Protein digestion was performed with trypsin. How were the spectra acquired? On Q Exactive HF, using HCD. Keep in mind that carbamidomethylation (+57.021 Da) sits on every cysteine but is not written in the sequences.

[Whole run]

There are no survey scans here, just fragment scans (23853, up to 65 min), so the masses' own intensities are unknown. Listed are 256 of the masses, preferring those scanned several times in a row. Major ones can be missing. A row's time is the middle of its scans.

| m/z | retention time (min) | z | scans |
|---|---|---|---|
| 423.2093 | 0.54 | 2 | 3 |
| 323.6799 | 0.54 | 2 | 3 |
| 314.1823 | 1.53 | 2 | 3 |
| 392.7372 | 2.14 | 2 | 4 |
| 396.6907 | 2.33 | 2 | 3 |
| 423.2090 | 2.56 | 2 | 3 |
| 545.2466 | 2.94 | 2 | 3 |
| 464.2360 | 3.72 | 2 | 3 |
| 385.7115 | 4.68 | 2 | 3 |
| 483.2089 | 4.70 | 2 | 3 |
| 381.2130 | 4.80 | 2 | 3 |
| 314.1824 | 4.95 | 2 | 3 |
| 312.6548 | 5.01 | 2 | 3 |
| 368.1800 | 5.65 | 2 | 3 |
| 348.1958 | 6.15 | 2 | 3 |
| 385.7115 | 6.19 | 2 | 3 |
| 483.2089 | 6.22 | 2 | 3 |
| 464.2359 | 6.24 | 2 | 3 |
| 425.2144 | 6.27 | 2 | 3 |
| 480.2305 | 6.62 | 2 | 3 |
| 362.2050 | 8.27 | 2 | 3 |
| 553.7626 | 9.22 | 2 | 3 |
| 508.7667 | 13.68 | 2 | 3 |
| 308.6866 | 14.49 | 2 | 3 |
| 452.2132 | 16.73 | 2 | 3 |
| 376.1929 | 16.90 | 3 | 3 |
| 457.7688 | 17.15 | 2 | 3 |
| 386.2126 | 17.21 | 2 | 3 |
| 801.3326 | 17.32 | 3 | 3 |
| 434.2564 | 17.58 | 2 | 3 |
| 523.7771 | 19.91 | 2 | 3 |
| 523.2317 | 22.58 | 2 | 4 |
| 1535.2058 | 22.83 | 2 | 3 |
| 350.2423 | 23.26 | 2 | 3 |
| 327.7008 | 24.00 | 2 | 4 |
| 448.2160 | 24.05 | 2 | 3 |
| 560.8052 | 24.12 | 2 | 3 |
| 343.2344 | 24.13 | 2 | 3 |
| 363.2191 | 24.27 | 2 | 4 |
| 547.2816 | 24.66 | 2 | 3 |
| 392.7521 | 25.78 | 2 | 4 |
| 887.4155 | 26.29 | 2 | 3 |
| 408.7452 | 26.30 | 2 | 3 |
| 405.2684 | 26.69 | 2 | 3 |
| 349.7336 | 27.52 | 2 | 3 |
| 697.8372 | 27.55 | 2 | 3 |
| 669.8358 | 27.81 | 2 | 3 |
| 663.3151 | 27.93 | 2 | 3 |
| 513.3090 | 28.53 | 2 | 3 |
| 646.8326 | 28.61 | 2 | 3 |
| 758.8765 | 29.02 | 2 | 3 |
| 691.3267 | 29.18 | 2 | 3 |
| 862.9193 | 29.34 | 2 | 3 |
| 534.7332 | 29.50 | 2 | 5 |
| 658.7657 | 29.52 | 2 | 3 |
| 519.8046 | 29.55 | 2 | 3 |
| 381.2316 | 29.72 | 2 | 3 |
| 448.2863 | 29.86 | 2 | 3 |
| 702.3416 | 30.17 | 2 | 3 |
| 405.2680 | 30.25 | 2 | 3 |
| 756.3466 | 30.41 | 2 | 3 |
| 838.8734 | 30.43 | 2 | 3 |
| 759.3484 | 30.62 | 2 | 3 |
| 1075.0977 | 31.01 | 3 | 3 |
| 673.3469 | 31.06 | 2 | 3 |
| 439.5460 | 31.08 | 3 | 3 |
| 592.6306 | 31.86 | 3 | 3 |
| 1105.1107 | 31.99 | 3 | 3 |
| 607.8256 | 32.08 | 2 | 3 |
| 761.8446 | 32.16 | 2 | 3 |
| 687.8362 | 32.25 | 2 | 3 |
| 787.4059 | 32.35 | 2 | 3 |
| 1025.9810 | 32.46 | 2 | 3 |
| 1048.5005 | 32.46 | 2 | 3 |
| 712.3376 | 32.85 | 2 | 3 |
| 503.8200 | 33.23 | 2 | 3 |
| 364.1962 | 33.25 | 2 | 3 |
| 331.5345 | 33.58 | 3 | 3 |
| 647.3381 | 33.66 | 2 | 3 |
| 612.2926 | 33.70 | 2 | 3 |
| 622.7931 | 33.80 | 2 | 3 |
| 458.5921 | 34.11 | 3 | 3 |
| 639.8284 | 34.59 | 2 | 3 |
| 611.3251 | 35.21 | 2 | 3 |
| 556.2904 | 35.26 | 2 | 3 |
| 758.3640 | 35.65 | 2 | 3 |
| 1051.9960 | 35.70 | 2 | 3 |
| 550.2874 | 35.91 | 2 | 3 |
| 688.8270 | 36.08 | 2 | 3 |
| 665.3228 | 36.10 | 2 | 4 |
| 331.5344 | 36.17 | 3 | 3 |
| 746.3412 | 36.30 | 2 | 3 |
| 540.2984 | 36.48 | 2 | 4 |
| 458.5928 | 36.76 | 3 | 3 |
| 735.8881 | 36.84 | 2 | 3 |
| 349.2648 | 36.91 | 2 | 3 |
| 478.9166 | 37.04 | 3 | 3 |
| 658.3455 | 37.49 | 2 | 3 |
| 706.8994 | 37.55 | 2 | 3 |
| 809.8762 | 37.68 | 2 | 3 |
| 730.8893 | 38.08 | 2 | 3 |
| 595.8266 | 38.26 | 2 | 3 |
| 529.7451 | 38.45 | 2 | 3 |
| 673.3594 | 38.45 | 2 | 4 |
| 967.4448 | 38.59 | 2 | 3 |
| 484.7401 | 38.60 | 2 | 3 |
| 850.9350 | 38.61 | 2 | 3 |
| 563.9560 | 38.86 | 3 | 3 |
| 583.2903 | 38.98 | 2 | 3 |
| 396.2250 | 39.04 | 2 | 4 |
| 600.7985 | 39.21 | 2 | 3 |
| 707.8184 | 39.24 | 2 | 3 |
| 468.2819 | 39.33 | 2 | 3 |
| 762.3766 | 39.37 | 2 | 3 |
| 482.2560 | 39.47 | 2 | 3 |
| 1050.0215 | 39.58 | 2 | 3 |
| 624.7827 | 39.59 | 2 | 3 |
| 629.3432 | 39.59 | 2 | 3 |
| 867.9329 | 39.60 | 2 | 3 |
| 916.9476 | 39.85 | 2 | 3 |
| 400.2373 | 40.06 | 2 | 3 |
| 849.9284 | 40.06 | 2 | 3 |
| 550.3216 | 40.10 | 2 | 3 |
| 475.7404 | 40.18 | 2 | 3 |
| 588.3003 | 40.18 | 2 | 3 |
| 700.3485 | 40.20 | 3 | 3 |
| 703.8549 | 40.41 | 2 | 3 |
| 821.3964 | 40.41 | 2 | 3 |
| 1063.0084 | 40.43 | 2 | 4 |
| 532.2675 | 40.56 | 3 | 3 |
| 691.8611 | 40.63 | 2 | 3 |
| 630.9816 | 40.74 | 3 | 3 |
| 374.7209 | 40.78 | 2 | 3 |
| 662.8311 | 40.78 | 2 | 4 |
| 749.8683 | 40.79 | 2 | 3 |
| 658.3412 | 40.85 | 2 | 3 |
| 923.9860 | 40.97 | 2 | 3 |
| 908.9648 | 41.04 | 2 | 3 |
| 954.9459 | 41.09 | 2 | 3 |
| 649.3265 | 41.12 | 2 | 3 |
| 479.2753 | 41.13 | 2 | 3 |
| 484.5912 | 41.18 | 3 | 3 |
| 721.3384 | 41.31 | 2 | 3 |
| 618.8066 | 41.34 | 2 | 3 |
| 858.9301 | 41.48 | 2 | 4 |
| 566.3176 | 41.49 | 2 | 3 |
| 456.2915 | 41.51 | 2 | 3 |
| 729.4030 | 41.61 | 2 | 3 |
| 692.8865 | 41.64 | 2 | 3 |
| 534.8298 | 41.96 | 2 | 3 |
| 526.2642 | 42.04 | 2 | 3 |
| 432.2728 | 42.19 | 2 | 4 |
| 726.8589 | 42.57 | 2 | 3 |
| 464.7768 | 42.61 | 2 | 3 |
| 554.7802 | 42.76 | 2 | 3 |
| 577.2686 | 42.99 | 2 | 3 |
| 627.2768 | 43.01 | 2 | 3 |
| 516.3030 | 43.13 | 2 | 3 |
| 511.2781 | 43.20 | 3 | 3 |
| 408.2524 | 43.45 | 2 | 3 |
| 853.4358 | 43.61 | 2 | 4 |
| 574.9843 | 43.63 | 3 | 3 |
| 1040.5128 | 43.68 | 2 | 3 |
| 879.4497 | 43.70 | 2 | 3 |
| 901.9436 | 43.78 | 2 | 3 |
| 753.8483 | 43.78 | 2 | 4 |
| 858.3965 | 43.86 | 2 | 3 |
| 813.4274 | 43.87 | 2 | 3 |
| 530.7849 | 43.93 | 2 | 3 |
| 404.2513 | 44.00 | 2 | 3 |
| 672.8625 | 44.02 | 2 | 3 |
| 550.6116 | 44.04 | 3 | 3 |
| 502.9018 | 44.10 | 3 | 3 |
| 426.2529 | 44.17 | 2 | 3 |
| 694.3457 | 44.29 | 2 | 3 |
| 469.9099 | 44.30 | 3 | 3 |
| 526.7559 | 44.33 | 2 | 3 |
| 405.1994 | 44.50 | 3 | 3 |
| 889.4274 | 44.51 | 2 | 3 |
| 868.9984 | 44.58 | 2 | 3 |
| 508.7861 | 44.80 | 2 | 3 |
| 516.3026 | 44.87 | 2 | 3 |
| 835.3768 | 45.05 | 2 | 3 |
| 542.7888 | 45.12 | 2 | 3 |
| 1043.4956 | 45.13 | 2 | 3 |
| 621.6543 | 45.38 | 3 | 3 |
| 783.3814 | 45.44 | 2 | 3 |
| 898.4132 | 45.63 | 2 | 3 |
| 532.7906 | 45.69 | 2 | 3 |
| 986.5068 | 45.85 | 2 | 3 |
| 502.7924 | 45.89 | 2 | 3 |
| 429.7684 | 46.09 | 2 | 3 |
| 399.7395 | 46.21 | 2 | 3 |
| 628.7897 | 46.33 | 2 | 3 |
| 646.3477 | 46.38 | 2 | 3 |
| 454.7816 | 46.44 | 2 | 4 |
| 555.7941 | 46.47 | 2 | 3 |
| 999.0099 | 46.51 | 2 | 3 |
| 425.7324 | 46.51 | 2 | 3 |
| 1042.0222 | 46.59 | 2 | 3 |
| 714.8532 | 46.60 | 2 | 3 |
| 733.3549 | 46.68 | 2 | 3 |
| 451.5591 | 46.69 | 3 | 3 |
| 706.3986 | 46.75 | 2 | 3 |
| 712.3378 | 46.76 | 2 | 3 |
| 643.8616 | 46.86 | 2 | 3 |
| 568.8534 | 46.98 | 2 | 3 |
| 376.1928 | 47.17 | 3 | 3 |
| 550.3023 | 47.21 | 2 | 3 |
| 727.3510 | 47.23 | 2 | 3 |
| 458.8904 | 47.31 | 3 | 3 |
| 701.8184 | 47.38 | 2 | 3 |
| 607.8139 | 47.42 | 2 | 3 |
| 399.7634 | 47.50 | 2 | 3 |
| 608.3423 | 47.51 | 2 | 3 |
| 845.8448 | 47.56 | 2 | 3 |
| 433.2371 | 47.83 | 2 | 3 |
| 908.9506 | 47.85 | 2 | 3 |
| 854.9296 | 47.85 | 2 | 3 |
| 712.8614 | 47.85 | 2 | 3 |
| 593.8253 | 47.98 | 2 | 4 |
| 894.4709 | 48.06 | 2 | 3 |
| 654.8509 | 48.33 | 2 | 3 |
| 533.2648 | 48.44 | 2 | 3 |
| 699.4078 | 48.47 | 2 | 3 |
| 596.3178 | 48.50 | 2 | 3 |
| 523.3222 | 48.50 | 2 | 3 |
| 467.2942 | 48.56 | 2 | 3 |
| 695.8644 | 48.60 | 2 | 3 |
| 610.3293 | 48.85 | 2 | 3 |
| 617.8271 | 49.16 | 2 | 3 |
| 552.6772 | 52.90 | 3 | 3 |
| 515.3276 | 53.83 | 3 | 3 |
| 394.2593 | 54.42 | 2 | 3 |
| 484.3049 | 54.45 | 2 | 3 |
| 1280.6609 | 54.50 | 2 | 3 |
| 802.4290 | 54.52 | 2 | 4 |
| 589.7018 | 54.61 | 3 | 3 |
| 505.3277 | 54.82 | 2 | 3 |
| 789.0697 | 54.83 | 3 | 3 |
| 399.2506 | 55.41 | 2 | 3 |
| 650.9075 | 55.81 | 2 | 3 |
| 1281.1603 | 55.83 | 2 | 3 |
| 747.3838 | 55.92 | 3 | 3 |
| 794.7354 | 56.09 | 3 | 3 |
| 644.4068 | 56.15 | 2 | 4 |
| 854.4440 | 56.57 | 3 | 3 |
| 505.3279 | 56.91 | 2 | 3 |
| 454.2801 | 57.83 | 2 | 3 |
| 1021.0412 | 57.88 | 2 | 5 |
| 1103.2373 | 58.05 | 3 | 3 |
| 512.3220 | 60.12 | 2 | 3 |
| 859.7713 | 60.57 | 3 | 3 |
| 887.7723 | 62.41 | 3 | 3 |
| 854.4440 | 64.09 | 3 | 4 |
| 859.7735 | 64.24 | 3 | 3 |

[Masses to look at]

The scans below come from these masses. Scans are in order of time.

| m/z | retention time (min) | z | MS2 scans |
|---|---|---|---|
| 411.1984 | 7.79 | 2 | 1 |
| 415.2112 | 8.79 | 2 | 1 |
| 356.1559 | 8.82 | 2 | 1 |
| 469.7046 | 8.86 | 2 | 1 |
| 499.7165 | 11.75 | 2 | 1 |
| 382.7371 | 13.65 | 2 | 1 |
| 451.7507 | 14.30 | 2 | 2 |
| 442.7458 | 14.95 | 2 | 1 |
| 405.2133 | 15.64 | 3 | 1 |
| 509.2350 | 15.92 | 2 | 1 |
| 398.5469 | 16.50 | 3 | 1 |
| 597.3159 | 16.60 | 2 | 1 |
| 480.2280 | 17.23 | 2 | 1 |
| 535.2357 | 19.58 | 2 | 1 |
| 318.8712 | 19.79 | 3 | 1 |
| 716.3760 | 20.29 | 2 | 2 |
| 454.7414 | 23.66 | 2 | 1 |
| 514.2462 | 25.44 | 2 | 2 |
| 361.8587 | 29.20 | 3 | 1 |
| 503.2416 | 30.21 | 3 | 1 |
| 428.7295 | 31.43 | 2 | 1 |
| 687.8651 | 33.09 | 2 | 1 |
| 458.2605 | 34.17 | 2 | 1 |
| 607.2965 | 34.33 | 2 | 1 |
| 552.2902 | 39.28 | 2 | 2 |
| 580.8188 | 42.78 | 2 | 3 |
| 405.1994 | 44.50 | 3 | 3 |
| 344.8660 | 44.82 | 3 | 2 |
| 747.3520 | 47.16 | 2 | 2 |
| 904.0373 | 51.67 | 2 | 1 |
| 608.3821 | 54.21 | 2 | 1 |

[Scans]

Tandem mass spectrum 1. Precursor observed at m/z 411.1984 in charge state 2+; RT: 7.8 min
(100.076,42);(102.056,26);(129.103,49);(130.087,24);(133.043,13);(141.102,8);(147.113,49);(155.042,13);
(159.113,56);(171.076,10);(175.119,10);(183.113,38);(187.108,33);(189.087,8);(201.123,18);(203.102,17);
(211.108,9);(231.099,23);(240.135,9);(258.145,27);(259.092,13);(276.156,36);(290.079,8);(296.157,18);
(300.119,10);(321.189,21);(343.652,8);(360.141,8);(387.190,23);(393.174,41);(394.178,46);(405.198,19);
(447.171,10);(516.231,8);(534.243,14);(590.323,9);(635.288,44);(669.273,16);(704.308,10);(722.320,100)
Peptide call: VSTEEEK
Reliability: secure
Peak labels:
  102.06 imm. E
  129.10 y1-H2O
  130.09 y1-NH3
  147.11 y1
  159.11 a2
  171.08 int ST-H2O
  187.11 b2
  189.09 int ST
  203.10 int TE-CO
  231.10 int TE
  258.15 y2-H2O
  259.09 int EE
  276.16 y2
  360.14 int TEE
  387.19 y3-H2O
  405.20 y3
  447.17 int STEE
  516.23 y4-H2O
  534.24 y4
  635.29 y5
  704.31 y6-H2O
  722.32 y6

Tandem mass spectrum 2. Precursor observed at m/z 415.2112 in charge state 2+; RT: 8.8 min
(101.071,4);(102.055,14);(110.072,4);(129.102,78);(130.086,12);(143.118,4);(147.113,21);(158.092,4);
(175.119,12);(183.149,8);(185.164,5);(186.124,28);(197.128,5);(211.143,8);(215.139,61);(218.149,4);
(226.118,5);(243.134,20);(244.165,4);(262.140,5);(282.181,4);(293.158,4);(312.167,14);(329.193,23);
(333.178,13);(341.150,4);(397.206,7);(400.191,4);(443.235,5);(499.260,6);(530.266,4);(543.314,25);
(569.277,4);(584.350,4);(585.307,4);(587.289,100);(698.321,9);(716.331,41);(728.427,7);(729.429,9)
Peptide call: LEGSNPGR
Reliability: secure
Peak labels:
  102.06 imm. E
  158.09 y1-NH3
  175.12 y1
  215.14 a2
  243.13 b2
  312.17 y3-NH3
  329.19 y3
  443.24 y4
  530.27 y5
  569.28 y6-H2O
  587.29 y6
  698.32 y7-H2O
  716.33 y7

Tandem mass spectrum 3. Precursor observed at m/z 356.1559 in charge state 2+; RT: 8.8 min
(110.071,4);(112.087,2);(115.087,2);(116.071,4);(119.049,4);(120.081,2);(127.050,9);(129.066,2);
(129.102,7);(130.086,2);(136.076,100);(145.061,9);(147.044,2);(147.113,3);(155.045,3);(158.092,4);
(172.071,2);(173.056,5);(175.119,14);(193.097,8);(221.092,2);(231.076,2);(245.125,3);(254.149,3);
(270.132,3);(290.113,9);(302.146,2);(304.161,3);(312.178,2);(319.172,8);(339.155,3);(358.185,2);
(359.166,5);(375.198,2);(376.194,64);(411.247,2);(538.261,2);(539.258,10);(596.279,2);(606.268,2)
Peptide call: DGYGGSR
Reliability: secure
Peak labels:
  112.09 imm. R-NH3
  136.08 imm. Y
  145.06 a2
  155.05 b2-H2O
  158.09 y1-NH3
  173.06 b2
  175.12 y1
  193.10 int GY-CO
  221.09 int GY
  245.13 y2-NH3
  270.13 y5^2
  302.15 y3-NH3
  319.17 y3
  358.19 y4-H2O
  359.17 y4-NH3
  376.19 y4
  539.26 y5
  596.28 y6

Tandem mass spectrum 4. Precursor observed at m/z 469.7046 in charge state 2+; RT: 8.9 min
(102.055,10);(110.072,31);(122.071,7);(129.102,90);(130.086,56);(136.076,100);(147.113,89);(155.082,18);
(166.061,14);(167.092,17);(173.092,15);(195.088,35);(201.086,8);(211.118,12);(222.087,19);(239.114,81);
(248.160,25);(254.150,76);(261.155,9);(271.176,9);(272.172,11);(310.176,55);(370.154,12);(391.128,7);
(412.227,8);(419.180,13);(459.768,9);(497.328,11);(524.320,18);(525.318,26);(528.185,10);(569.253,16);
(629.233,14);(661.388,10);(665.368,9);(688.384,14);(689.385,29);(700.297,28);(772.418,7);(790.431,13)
Peptide call: THMGSDYK
Reliability: secure
Peak labels:
  110.07 imm. H
  129.10 y1-H2O
  130.09 y1-NH3
  136.08 imm. Y
  147.11 y1
  211.12 a2
  239.11 b2
  310.18 y2
  370.15 b3
  391.13 int MGSD
  419.18 y7^2
  569.25 y5
  629.23 b6
  700.30 y6

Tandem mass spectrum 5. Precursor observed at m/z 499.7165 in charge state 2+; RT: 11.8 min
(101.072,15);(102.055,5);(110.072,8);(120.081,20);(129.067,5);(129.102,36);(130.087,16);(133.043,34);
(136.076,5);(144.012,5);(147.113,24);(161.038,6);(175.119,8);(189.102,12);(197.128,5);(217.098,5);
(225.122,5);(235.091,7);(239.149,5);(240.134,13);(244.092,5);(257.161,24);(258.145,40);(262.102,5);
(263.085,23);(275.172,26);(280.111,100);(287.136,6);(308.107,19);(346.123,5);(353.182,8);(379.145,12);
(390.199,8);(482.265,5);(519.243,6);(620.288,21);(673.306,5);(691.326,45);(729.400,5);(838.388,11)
Peptide call: CFATEDQK
Reliability: secure
Peak labels:
  101.07 imm. Q
  102.06 imm. E
  120.08 imm. F
  129.10 y1-H2O
  130.09 y1-NH3
  133.04 a1
  147.11 y1
  244.09 int DQ
  257.16 y2-H2O
  258.15 y2-NH3
  275.17 y2
  280.11 a2
  308.11 b2
  346.12 int TED
  379.15 b3
  390.20 y3
  519.24 y4
  620.29 y5
  691.33 y6
  838.39 y7

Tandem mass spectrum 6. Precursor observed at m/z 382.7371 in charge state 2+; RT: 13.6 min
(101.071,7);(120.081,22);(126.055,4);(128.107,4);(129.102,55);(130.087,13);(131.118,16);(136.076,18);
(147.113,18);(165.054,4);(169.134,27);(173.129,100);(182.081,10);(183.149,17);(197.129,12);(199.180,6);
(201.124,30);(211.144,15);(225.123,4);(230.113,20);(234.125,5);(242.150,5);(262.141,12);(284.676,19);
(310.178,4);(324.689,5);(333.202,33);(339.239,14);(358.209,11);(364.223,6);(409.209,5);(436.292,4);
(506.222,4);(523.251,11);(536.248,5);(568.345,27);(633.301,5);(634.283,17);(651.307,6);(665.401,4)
Peptide call: VPPIKPN
Reliability: probable
Peak labels:
  169.13 a2
  197.13 b2
  230.11 y2
  284.68 y5^2
  324.69 y6-NH3^2
  333.20 y6^2
  339.24 int PIK
  358.21 y3
  436.29 int PPIK
  568.35 y5
  665.40 y6

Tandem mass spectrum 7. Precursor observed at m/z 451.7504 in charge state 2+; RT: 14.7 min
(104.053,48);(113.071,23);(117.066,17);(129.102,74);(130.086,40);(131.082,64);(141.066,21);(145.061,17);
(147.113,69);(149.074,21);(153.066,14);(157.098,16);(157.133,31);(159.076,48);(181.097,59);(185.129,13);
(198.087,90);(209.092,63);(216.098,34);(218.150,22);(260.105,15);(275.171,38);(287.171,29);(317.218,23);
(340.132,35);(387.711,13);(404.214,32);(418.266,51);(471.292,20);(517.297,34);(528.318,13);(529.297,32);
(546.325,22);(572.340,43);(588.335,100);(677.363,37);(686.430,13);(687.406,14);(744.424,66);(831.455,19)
Peptide call: ASGVALEGAK
Reliability: secure
Peak labels:
  117.07 int SG-CO
  129.10 y1-H2O
  130.09 y1-NH3
  131.08 a2
  141.07 b2-H2O
  145.06 int SG
  147.11 y1
  157.10 int GV
  157.13 int AL-CO
  159.08 b2
  185.13 int AL
  198.09 b3-H2O
  216.10 b3
  218.15 y2
  275.17 y3
  404.21 y4
  517.30 y5
  588.34 y6
  687.41 y7
  744.42 y8
  831.46 y9

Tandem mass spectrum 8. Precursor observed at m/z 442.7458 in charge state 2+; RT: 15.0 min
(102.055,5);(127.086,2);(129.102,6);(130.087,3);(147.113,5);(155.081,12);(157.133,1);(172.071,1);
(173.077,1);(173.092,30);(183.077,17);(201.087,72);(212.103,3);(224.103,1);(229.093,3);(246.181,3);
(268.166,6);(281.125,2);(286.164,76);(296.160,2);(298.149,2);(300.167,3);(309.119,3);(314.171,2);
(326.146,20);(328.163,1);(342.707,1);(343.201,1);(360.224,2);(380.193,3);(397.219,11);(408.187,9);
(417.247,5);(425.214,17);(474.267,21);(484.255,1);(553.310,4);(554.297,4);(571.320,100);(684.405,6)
Peptide call: EAIPGGNVK
Reliability: secure
Peak labels:
  102.06 a1
  127.09 int PG-CO
  129.10 y1-H2O
  130.09 y1-NH3
  147.11 y1
  155.08 int PG
  172.07 int GN
  173.09 a2
  183.08 b2-H2O
  201.09 b2
  212.10 int PGG
  229.09 int GGN
  246.18 y2
  268.17 int IPG
  286.16 y6^2
  296.16 b3-H2O
  314.17 b3
  326.15 int PGGN
  328.16 int GGNV
  342.71 y7^2
  343.20 y3-NH3
  360.22 y3
  417.25 y4
  425.21 int PGGNV
  474.27 y5
  554.30 y6-NH3
  571.32 y6
  684.41 y7

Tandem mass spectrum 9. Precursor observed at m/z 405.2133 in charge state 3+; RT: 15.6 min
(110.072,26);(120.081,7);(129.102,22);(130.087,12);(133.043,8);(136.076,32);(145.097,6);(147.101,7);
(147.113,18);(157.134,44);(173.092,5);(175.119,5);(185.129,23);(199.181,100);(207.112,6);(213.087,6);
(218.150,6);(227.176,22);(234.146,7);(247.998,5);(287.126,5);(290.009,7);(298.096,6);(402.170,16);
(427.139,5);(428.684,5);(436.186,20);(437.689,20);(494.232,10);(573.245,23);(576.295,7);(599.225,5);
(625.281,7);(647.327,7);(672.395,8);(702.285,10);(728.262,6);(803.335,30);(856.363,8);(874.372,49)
Peptide call: IIIATEHCEK
Reliability: secure
Peak labels:
  110.07 imm. H
  129.10 y1-H2O
  130.09 y1-NH3
  133.04 imm. C(cam)
  145.10 int AT-CO
  147.11 y1
  157.13 int IA-CO
  173.09 int AT
  185.13 int IA
  199.18 a2
  227.18 b2
  287.13 y4^2
  298.10 int HC
  402.17 y6^2
  427.14 int EHC
  428.68 y7-H2O^2
  436.19 y3
  437.69 y7^2
  494.23 y8^2
  573.25 y4
  702.29 y5
  803.34 y6
  856.36 y7-H2O
  874.37 y7

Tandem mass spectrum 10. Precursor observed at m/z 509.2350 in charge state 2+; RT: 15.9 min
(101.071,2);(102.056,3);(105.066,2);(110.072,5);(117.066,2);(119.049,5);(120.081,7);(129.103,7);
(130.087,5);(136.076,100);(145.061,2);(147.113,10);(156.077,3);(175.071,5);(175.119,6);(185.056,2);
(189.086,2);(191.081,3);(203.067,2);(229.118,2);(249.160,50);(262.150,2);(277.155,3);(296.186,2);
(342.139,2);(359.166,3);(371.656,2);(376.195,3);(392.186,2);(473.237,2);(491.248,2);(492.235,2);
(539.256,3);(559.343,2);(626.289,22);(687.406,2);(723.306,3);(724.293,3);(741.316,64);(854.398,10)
Peptide call: YIDSYNSR
Reliability: secure
Peak labels:
  136.08 imm. Y
  175.07 int DS-CO
  175.12 y1
  185.06 int DS-H2O
  203.07 int DS
  229.12 int ID
  249.16 a2
  262.15 y2
  277.16 b2
  359.17 y3-NH3
  376.20 y3
  392.19 b3
  539.26 y4
  626.29 y5
  723.31 y6-H2O
  724.29 y6-NH3
  741.32 y6
  854.40 y7

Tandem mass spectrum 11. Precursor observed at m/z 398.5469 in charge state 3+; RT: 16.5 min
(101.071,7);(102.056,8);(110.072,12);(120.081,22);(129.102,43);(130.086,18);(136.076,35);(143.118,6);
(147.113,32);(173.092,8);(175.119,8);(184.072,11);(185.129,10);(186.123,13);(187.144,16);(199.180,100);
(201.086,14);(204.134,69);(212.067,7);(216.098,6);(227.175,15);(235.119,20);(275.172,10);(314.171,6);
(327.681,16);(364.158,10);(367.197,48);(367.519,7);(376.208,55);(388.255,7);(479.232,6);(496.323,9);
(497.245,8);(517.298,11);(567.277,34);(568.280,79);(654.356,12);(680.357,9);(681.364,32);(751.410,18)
Peptide call: NNTIPHEIAGK
Reliability: secure
Peak labels:
  102.06 imm. E
  110.07 imm. H
  129.10 y1-H2O
  130.09 y1-NH3
  147.11 y1
  186.12 y2-H2O
  204.13 y2
  212.07 b2-NH3
  275.17 y3
  314.17 int EIA
  327.68 y6^2
  376.21 y7^2
  388.26 y4
  517.30 y5
  654.36 y6
  751.41 y7

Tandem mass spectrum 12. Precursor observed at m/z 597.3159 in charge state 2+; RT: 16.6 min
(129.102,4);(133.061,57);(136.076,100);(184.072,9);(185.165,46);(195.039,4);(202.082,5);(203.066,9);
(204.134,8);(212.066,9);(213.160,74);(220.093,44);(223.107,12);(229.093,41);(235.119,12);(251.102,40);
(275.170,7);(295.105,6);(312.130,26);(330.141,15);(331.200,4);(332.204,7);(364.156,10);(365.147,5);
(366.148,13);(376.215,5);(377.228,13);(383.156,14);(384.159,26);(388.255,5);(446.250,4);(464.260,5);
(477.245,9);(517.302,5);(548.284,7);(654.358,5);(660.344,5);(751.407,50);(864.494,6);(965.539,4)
The same neutral mass as scan 11, at another charge and at about the same time. Recurring here: scan 11's y2, y3, y4, y5, y6 and y7.
Peptide call: NNTIPHEIAGK
Reliability: secure
Peak labels:
  129.10 y1-H2O
  204.13 y2
  212.07 b2-NH3
  229.09 b2
  275.17 y3
  312.13 b3-H2O
  330.14 b3
  388.26 y4
  477.25 int IPHE
  517.30 y5
  548.28 int PHEIA
  654.36 y6
  751.41 y7
  864.49 y8
  965.54 y9

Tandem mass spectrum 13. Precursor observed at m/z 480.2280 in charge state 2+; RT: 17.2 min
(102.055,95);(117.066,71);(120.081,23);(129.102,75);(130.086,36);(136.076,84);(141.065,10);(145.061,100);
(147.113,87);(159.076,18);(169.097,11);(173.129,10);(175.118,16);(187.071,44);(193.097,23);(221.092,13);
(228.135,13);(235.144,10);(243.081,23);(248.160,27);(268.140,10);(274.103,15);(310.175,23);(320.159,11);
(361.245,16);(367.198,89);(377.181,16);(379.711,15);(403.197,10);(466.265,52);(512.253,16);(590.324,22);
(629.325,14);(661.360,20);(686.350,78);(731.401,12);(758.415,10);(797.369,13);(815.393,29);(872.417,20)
Peptide call: SGEGYVGYK
Reliability: secure
Peak labels:
  102.06 imm. E
  117.07 a2
  129.10 y1-H2O
  130.09 y1-NH3
  136.08 imm. Y
  145.06 b2
  147.11 y1
  159.08 int GE-CO
  187.07 int GE
  193.10 int GY-CO
  221.09 int GY
  274.10 b3
  310.18 y2
  320.16 int GYV
  367.20 y3
  377.18 int GYVG
  466.27 y4
  629.33 y5
  686.35 y6
  815.39 y7
  872.42 y8

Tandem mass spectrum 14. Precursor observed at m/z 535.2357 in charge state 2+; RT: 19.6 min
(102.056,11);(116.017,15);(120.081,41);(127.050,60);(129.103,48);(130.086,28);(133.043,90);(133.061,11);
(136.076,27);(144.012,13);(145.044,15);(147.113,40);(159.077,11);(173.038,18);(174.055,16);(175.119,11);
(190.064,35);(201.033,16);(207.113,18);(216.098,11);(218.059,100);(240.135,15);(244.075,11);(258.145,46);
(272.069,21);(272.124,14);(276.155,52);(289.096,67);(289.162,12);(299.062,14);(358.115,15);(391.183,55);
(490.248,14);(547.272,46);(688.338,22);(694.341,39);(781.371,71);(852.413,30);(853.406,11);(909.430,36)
Peptide call: CGASFGVDEK
Reliability: secure
Peak labels:
  102.06 imm. E
  120.08 imm. F
  129.10 y1-H2O
  130.09 y1-NH3
  133.04 a1
  147.11 y1
  159.08 int AS
  190.06 a2
  216.10 int GAS
  218.06 b2
  258.15 y2-H2O
  272.12 int GVD
  276.16 y2
  289.10 b3
  358.12 b4-H2O
  391.18 y3
  490.25 y4
  547.27 y5
  694.34 y6
  781.37 y7
  852.41 y8
  909.43 y9

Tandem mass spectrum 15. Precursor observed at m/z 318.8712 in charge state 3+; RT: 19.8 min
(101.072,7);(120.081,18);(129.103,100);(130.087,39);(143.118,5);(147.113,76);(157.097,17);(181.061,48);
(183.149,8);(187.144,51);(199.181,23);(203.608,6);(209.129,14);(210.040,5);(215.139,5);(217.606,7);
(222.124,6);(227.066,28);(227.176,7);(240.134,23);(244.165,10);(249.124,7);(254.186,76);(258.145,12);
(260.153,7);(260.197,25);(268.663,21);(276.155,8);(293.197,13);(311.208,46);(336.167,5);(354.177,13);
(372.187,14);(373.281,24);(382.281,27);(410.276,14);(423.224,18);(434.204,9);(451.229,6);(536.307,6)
Peptide call: EKNPILLK
Reliability: favoured
Peak labels:
  129.10 y1-H2O
  130.09 y1-NH3
  147.11 y1
  187.14 y3^2
  240.13 b2-H2O
  258.15 b2
  260.20 y2
  354.18 b3-H2O
  372.19 b3
  373.28 y3
  451.23 b4-H2O

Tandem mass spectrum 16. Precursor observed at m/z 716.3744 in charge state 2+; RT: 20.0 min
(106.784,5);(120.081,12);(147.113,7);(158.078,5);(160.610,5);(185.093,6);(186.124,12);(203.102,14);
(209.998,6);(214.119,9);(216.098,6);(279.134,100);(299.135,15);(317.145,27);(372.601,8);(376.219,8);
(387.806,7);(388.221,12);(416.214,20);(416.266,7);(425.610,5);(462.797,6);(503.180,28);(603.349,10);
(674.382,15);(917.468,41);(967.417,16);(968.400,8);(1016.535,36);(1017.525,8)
Peptide call: TTNVVGGEAGGITQK
Reliability: secure
Peak labels:
  147.11 y1
  185.09 b2-H2O
  186.12 int NV-CO
  203.10 b2
  214.12 int NV
  216.10 int TN
  299.14 b3-H2O
  317.15 b3
  376.22 y3
  388.22 a4
  416.21 b4
  603.35 y6
  674.38 y7
  917.47 y10
  1016.54 y11

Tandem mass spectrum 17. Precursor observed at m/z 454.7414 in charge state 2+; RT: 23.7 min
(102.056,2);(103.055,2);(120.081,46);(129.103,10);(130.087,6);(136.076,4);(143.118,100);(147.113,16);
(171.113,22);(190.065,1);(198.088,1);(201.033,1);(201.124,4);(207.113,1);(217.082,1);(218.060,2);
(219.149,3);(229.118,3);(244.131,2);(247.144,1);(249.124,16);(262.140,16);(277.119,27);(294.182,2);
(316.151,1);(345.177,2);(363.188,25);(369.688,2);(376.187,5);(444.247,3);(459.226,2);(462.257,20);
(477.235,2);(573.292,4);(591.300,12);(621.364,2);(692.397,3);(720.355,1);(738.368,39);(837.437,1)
Peptide call: AVFEVTDK
Reliability: secure
Peak labels:
  102.06 imm. E
  120.08 imm. F
  129.10 y1-H2O
  130.09 y1-NH3
  143.12 a2
  147.11 y1
  171.11 b2
  201.12 int VT
  217.08 int TD
  219.15 int VF-CO
  229.12 int EV
  244.13 y2-H2O
  247.14 int VF
  249.12 int FE-CO
  262.14 y2
  277.12 int FE
  316.15 int VTD
  345.18 y3-H2O
  363.19 y3
  369.69 y6^2
  376.19 int VFE
  444.25 y4-H2O
  462.26 y4
  477.24 int FEVT
  573.29 y5-H2O
  591.30 y5
  720.36 y6-H2O
  738.37 y6
  837.44 y7

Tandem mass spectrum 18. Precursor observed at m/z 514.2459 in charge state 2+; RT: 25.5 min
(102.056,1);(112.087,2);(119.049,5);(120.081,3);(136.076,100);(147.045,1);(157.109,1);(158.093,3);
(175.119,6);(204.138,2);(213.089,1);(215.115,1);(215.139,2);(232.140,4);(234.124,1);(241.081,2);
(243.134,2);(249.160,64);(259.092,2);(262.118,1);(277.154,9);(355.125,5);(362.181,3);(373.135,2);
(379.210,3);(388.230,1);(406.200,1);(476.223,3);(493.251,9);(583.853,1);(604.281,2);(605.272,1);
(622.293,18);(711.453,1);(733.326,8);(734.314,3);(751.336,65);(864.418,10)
Peptide call: YIEENFGR
Reliability: secure
Peak labels:
  102.06 imm. E
  112.09 imm. R-NH3
  120.08 imm. F
  136.08 imm. Y
  157.11 y1-H2O
  158.09 y1-NH3
  175.12 y1
  215.12 y2-NH3
  215.14 int IE-CO
  232.14 y2
  234.12 int NF-CO
  241.08 int EE-H2O
  243.13 int IE
  249.16 a2
  259.09 int EE
  262.12 int NF
  277.15 b2
  355.13 int EEN-H2O
  362.18 y3-NH3
  373.14 int EEN
  379.21 y3
  406.20 b3
  476.22 y4-NH3
  493.25 y4
  604.28 y5-H2O
  605.27 y5-NH3
  622.29 y5
  733.33 y6-H2O
  734.31 y6-NH3
  751.34 y6
  864.42 y7

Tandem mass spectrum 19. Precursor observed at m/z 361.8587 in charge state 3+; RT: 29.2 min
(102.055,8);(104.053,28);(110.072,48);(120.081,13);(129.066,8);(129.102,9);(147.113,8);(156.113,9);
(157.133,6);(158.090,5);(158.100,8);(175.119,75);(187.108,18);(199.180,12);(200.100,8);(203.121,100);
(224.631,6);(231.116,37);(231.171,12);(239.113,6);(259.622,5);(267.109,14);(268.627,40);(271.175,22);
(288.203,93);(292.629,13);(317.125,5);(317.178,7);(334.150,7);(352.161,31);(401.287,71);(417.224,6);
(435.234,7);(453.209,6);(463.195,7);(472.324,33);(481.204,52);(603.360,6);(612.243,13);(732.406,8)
Peptide call: DVHEMALIR
Reliability: secure
Peak labels:
  102.06 imm. E
  104.05 imm. M
  110.07 imm. H
  158.09 y1-NH3
  175.12 y1
  187.11 a2
  239.11 int HE-CO
  267.11 int HE
  271.18 y2-NH3
  288.20 y2
  334.15 b3-H2O
  352.16 b3
  401.29 y3
  435.23 y7^2
  453.21 a4
  463.20 b4-H2O
  472.32 y4
  481.20 b4
  603.36 y5
  612.24 b5
  732.41 y6

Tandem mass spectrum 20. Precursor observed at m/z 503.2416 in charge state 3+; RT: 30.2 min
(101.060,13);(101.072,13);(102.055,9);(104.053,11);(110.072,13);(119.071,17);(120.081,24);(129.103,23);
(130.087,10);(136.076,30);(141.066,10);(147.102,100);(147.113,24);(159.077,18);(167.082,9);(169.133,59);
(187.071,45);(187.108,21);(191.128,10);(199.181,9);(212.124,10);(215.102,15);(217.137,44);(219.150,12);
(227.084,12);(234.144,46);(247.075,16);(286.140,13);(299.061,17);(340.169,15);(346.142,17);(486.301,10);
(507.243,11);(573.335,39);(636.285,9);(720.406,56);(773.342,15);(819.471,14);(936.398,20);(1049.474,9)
Peptide call: IMDVLYHETGDSK
Reliability: secure
Peak labels:
  102.06 imm. E
  104.05 imm. M
  110.07 imm. H
  129.10 y1-H2O
  130.09 y1-NH3
  136.08 imm. Y
  147.11 y1
  217.14 a2
  234.14 y2
  346.14 int MDV
  507.24 y5
  636.29 y6
  773.34 y7
  936.40 y8
  1049.47 y9

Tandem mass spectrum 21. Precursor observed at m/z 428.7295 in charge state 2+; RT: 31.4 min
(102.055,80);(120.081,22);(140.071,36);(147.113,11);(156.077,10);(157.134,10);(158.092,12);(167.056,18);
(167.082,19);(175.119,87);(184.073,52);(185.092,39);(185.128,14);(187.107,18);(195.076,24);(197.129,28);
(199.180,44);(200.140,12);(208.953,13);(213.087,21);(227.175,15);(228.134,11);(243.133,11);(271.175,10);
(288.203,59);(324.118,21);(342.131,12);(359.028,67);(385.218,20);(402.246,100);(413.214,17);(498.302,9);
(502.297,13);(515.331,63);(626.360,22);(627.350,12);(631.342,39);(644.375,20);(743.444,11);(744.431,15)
Peptide call: PDELNIR
Reliability: secure
Peak labels:
  102.06 imm. E
  158.09 y1-NH3
  175.12 y1
  185.09 a2
  195.08 b2-H2O
  200.14 int LN-CO
  213.09 b2
  228.13 int LN
  243.13 int EL
  271.18 y2-NH3
  288.20 y2
  324.12 b3-H2O
  342.13 b3
  385.22 y3-NH3
  402.25 y3
  498.30 y4-NH3
  515.33 y4
  626.36 y5-H2O
  627.35 y5-NH3
  644.38 y5

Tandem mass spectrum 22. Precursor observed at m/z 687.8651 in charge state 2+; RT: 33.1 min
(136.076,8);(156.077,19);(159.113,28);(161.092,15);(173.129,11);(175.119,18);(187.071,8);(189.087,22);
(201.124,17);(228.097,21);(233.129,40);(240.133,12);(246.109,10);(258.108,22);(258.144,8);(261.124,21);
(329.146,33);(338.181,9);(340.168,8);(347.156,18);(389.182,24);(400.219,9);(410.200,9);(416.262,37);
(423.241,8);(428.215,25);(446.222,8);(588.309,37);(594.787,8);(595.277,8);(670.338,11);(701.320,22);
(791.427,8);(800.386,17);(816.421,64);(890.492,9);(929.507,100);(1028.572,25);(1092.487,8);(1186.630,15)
Peptide call: TSGTVLEVGDGIAR
Reliability: secure
Peak labels:
  161.09 a2
  173.13 int TV-CO
  175.12 y1
  189.09 b2
  201.12 int TV
  228.10 b3-H2O
  240.13 int GTV-H2O
  246.11 b3
  258.14 int GTV
  329.15 b4-H2O
  347.16 b4
  416.26 y4
  428.22 b5-H2O
  446.22 b5
  588.31 y6
  670.34 b7-H2O
  816.42 y8
  929.51 y9
  1028.57 y10
  1186.63 y12

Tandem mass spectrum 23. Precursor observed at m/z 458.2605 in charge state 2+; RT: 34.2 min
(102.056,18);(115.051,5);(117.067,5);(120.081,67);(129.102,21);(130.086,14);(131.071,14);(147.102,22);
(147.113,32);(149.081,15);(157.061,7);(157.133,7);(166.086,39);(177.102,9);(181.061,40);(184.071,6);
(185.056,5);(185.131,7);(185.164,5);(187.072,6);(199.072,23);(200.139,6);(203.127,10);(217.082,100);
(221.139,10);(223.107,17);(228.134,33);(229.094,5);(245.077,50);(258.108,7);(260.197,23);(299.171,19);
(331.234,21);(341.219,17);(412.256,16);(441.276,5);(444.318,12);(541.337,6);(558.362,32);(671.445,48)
Peptide call: DELNLALK
Reliability: secure
Peak labels:
  102.06 imm. E
  129.10 y1-H2O
  130.09 y1-NH3
  147.11 y1
  200.14 int LN-CO
  217.08 a2
  228.13 int LN
  245.08 b2
  260.20 y2
  299.17 int NLA
  331.23 y3
  341.22 int LNL
  412.26 int LNLA
  444.32 y4
  541.34 y5-NH3
  558.36 y5
  671.45 y6

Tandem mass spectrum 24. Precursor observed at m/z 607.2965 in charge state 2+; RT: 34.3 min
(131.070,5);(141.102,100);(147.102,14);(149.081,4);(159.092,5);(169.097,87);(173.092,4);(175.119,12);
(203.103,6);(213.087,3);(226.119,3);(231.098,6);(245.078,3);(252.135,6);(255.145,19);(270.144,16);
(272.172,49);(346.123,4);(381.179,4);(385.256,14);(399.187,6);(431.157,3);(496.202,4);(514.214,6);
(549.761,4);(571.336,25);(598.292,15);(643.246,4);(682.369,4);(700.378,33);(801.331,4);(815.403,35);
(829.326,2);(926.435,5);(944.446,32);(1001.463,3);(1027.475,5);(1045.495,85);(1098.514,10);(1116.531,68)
Peptide call: PATEDEWIPR
Reliability: secure
Peak labels:
  141.10 a2
  159.09 imm. W
  169.10 b2
  173.09 int AT
  175.12 y1
  203.10 int TE-CO
  213.09 int TE-H2O
  231.10 int TE
  245.08 int ED
  252.14 b3-H2O
  255.15 y2-NH3
  270.14 b3
  272.17 y2
  346.12 int TED
  381.18 b4-H2O
  385.26 y3
  399.19 b4
  431.16 int DEW
  496.20 b5-H2O
  514.21 b5
  549.76 y9-H2O^2
  571.34 y4
  598.29 p-H2O^2
  682.37 y5-H2O
  700.38 y5
  815.40 y6
  926.44 y7-H2O
  944.45 y7
  1027.48 y8-H2O
  1045.50 y8
  1098.51 y9-H2O
  1116.53 y9

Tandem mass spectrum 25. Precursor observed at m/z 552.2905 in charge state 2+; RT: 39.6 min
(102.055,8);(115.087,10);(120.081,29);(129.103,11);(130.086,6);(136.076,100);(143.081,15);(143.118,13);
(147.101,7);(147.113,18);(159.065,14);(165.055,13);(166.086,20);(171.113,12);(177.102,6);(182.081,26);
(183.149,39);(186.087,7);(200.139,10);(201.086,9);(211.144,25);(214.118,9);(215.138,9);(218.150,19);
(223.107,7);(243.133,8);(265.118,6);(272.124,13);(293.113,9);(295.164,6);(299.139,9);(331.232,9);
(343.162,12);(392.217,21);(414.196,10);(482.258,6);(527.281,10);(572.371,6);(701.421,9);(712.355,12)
Peptide call: AAAEALGQPLY
Reliability: secure
Peak labels:
  102.06 imm. E
  115.09 a2
  136.08 imm. Y
  143.08 b2
  182.08 y1
  214.12 b3
  272.12 int AAE
  295.16 y2
  343.16 b4
  392.22 y3
  414.20 b5
  527.28 b6
  712.36 b8

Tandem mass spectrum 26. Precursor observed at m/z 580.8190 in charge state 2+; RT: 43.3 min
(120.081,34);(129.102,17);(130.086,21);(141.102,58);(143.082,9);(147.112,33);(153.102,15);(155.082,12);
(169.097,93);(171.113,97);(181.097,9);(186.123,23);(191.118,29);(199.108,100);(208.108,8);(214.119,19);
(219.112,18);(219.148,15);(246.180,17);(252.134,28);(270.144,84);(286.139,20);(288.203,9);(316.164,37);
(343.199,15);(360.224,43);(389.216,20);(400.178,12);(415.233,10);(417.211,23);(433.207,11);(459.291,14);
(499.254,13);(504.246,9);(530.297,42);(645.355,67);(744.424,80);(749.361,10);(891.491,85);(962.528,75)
Peptide call: TPAFVDAVNVK
Reliability: secure
Peak labels:
  120.08 imm. F
  129.10 y1-H2O
  130.09 y1-NH3
  141.10 int PA-CO
  147.11 y1
  169.10 int PA
  171.11 a2
  181.10 b2-H2O
  186.12 int VN-CO
  191.12 int AF-CO
  199.11 b2
  214.12 int VN
  219.11 int AF
  246.18 y2
  252.13 b3-H2O
  270.14 b3
  286.14 int VDA
  316.16 int PAF
  343.20 y3-NH3
  360.22 y3
  389.22 a4
  400.18 int DAVN
  415.23 int PAFV
  417.21 b4
  433.21 int AFVD
  459.29 y4
  530.30 y10^2
  645.36 y6
  744.42 y7
  891.49 y8
  962.53 y9

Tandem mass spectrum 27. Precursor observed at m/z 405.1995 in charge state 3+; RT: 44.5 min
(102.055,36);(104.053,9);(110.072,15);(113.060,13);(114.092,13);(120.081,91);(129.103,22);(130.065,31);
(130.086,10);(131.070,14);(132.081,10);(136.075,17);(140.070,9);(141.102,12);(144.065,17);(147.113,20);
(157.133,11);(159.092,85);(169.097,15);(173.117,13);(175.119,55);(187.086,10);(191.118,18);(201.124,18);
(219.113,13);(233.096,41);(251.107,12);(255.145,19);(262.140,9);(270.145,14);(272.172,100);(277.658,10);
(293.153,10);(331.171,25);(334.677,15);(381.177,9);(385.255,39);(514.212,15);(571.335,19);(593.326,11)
Same neutral mass as scan 24, at another charge, but 10 min later. Shared peaks include that scan's b2, b3, b5, y1, y2, y3 and y4.
Peptide call: PATEDEWIPR
Reliability: secure
Peak labels:
  102.06 imm. E
  141.10 a2
  159.09 imm. W
  169.10 b2
  175.12 y1
  255.15 y2-NH3
  270.15 b3
  272.17 y2
  277.66 y4-NH3^2
  381.18 b4-H2O
  385.26 y3
  514.21 b5
  571.34 y4

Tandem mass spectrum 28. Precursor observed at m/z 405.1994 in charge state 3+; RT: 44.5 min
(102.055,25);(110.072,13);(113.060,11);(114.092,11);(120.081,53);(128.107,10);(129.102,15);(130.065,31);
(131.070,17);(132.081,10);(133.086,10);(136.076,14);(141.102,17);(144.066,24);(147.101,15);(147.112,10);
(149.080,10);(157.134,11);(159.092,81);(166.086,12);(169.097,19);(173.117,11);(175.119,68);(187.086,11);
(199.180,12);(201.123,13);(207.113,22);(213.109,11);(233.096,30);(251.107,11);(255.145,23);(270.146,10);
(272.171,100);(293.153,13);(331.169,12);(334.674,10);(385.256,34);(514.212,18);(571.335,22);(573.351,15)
Same precursor as scan 27 and at about the same time. Recurring here: scan 27's b2, b3, b5, y1, y2, y3 and y4.
Peptide call: PATEDEWIPR
Reliability: secure
Peak labels:
  102.06 imm. E
  141.10 a2
  159.09 imm. W
  169.10 b2
  175.12 y1
  255.15 y2-NH3
  270.15 b3
  272.17 y2
  385.26 y3
  514.21 b5
  571.34 y4

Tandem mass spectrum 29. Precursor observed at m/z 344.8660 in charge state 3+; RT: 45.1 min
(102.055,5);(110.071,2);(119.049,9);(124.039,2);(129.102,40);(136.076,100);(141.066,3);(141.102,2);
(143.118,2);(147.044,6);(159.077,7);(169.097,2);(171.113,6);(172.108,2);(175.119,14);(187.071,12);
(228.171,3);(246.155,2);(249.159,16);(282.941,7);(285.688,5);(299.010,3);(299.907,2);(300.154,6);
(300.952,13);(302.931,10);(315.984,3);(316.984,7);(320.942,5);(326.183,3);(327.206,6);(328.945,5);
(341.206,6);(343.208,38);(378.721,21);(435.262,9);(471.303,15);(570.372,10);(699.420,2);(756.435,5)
Peptide call: YLGEVKPAR
Reliability: secure
Peak labels:
  102.06 imm. E
  136.08 imm. Y
  141.10 int PA-CO
  143.12 int LG-CO
  159.08 int GE-CO
  169.10 int PA
  171.11 int LG
  172.11 y3^2
  175.12 y1
  187.07 int GE
  228.17 int VK
  246.16 y2
  249.16 a2
  285.69 y5^2
  300.15 int LGE
  326.18 y3-NH3
  341.21 y6-H2O^2
  343.21 y3
  378.72 y7^2
  435.26 y8^2
  471.30 y4
  570.37 y5
  699.42 y6
  756.44 y7

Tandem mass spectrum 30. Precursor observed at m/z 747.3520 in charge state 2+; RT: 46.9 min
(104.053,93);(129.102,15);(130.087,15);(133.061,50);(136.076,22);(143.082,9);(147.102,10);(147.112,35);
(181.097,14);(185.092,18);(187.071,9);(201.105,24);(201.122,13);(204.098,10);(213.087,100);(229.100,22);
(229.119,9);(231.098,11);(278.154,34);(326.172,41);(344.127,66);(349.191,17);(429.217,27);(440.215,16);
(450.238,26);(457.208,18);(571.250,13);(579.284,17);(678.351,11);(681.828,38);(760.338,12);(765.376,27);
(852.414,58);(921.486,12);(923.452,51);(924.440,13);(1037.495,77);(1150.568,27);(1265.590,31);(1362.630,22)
Peptide call: MPDLNASSVETAMK
Reliability: secure
Peak labels:
  104.05 imm. M
  129.10 y1-H2O
  130.09 y1-NH3
  147.11 y1
  185.09 int PD-CO
  201.11 a2
  201.12 int DL-CO
  213.09 int PD
  229.10 b2
  229.12 int DL
  231.10 int ET
  278.15 y2
  326.17 int PDL
  344.13 b3
  349.19 y3
  429.22 a4
  440.22 int PDLN
  450.24 y4
  457.21 b4
  571.25 b5
  579.28 y5
  678.35 y6
  681.83 y13^2
  765.38 y7
  852.41 y8
  923.45 y9
  1037.50 y10
  1150.57 y11
  1265.59 y12
  1362.63 y13

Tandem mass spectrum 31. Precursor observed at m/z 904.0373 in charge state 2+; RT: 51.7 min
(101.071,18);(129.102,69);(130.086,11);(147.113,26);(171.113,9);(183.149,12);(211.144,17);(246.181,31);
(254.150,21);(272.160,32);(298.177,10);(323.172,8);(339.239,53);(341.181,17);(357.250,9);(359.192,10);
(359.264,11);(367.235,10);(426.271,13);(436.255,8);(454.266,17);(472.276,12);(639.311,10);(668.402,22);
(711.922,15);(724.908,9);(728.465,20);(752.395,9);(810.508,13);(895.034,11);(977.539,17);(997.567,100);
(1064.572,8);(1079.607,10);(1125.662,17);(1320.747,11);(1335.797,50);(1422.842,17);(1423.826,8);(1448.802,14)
Peptide call: LGTLSPLKPGDLGAQIVK
Reliability: secure
Peak labels:
  101.07 imm. Q
  129.10 y1-H2O
  130.09 y1-NH3
  147.11 y1
  171.11 b2
  183.15 int PL-CO
  211.14 int PL
  246.18 y2
  254.15 b3-H2O
  272.16 b3
  298.18 int LSP
  339.24 int PLK
  359.19 int GTLS
  359.26 y3
  367.24 b4-H2O
  426.27 int SPLK
  454.27 b5-H2O
  472.28 b5
  668.40 y13^2
  711.92 y14^2
  724.91 b15^2
  728.47 y7
  810.51 b8
  895.03 p-H2O^2
  997.57 y10
  1079.61 b11
  1125.66 y11
  1320.75 b14
  1335.80 y13
  1422.84 y14
  1448.80 b15

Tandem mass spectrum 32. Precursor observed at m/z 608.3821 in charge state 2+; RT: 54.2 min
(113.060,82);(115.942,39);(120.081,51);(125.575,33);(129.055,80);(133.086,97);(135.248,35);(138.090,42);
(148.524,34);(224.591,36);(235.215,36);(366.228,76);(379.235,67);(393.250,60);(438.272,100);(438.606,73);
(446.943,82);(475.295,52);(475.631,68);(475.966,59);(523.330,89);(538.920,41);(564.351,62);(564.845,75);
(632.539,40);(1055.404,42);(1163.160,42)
Peptide call: no confident match

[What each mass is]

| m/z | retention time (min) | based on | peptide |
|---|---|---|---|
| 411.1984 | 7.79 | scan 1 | VSTEEEK |
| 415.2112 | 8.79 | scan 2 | LEGSNPGR |
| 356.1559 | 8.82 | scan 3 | DGYGGSR |
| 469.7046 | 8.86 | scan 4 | THMGSDYK |
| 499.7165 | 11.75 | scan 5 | CFATEDQK |
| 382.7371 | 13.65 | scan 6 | VPPIKPN |
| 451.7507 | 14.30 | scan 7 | ASGVALEGAK |
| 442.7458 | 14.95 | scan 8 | EAIPGGNVK |
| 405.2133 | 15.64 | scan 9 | IIIATEHCEK |
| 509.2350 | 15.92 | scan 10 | YIDSYNSR |
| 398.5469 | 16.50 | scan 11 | NNTIPHEIAGK |
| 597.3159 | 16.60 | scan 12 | NNTIPHEIAGK |
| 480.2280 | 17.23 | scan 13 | SGEGYVGYK |
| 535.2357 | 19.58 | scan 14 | CGASFGVDEK |
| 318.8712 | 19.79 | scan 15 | EKNPILLK (uncertain) |
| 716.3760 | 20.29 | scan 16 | TTNVVGGEAGGITQK |
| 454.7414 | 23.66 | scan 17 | AVFEVTDK |
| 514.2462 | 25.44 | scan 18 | YIEENFGR |
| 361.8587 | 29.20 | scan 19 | DVHEMALIR |
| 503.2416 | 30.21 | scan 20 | IMDVLYHETGDSK |
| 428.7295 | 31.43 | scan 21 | PDELNIR |
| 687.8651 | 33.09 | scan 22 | TSGTVLEVGDGIAR |
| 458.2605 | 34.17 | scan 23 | DELNLALK |
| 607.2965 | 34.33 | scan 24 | PATEDEWIPR |
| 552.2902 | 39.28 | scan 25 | AAAEALGQPLY |
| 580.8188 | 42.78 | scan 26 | TPAFVDAVNVK |
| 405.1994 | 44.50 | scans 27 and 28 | PATEDEWIPR |
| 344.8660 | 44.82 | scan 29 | YLGEVKPAR |
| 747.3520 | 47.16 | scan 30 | MPDLNASSVETAMK |
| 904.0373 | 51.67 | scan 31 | LGTLSPLKPGDLGAQIVK |
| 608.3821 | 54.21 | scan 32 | not assigned |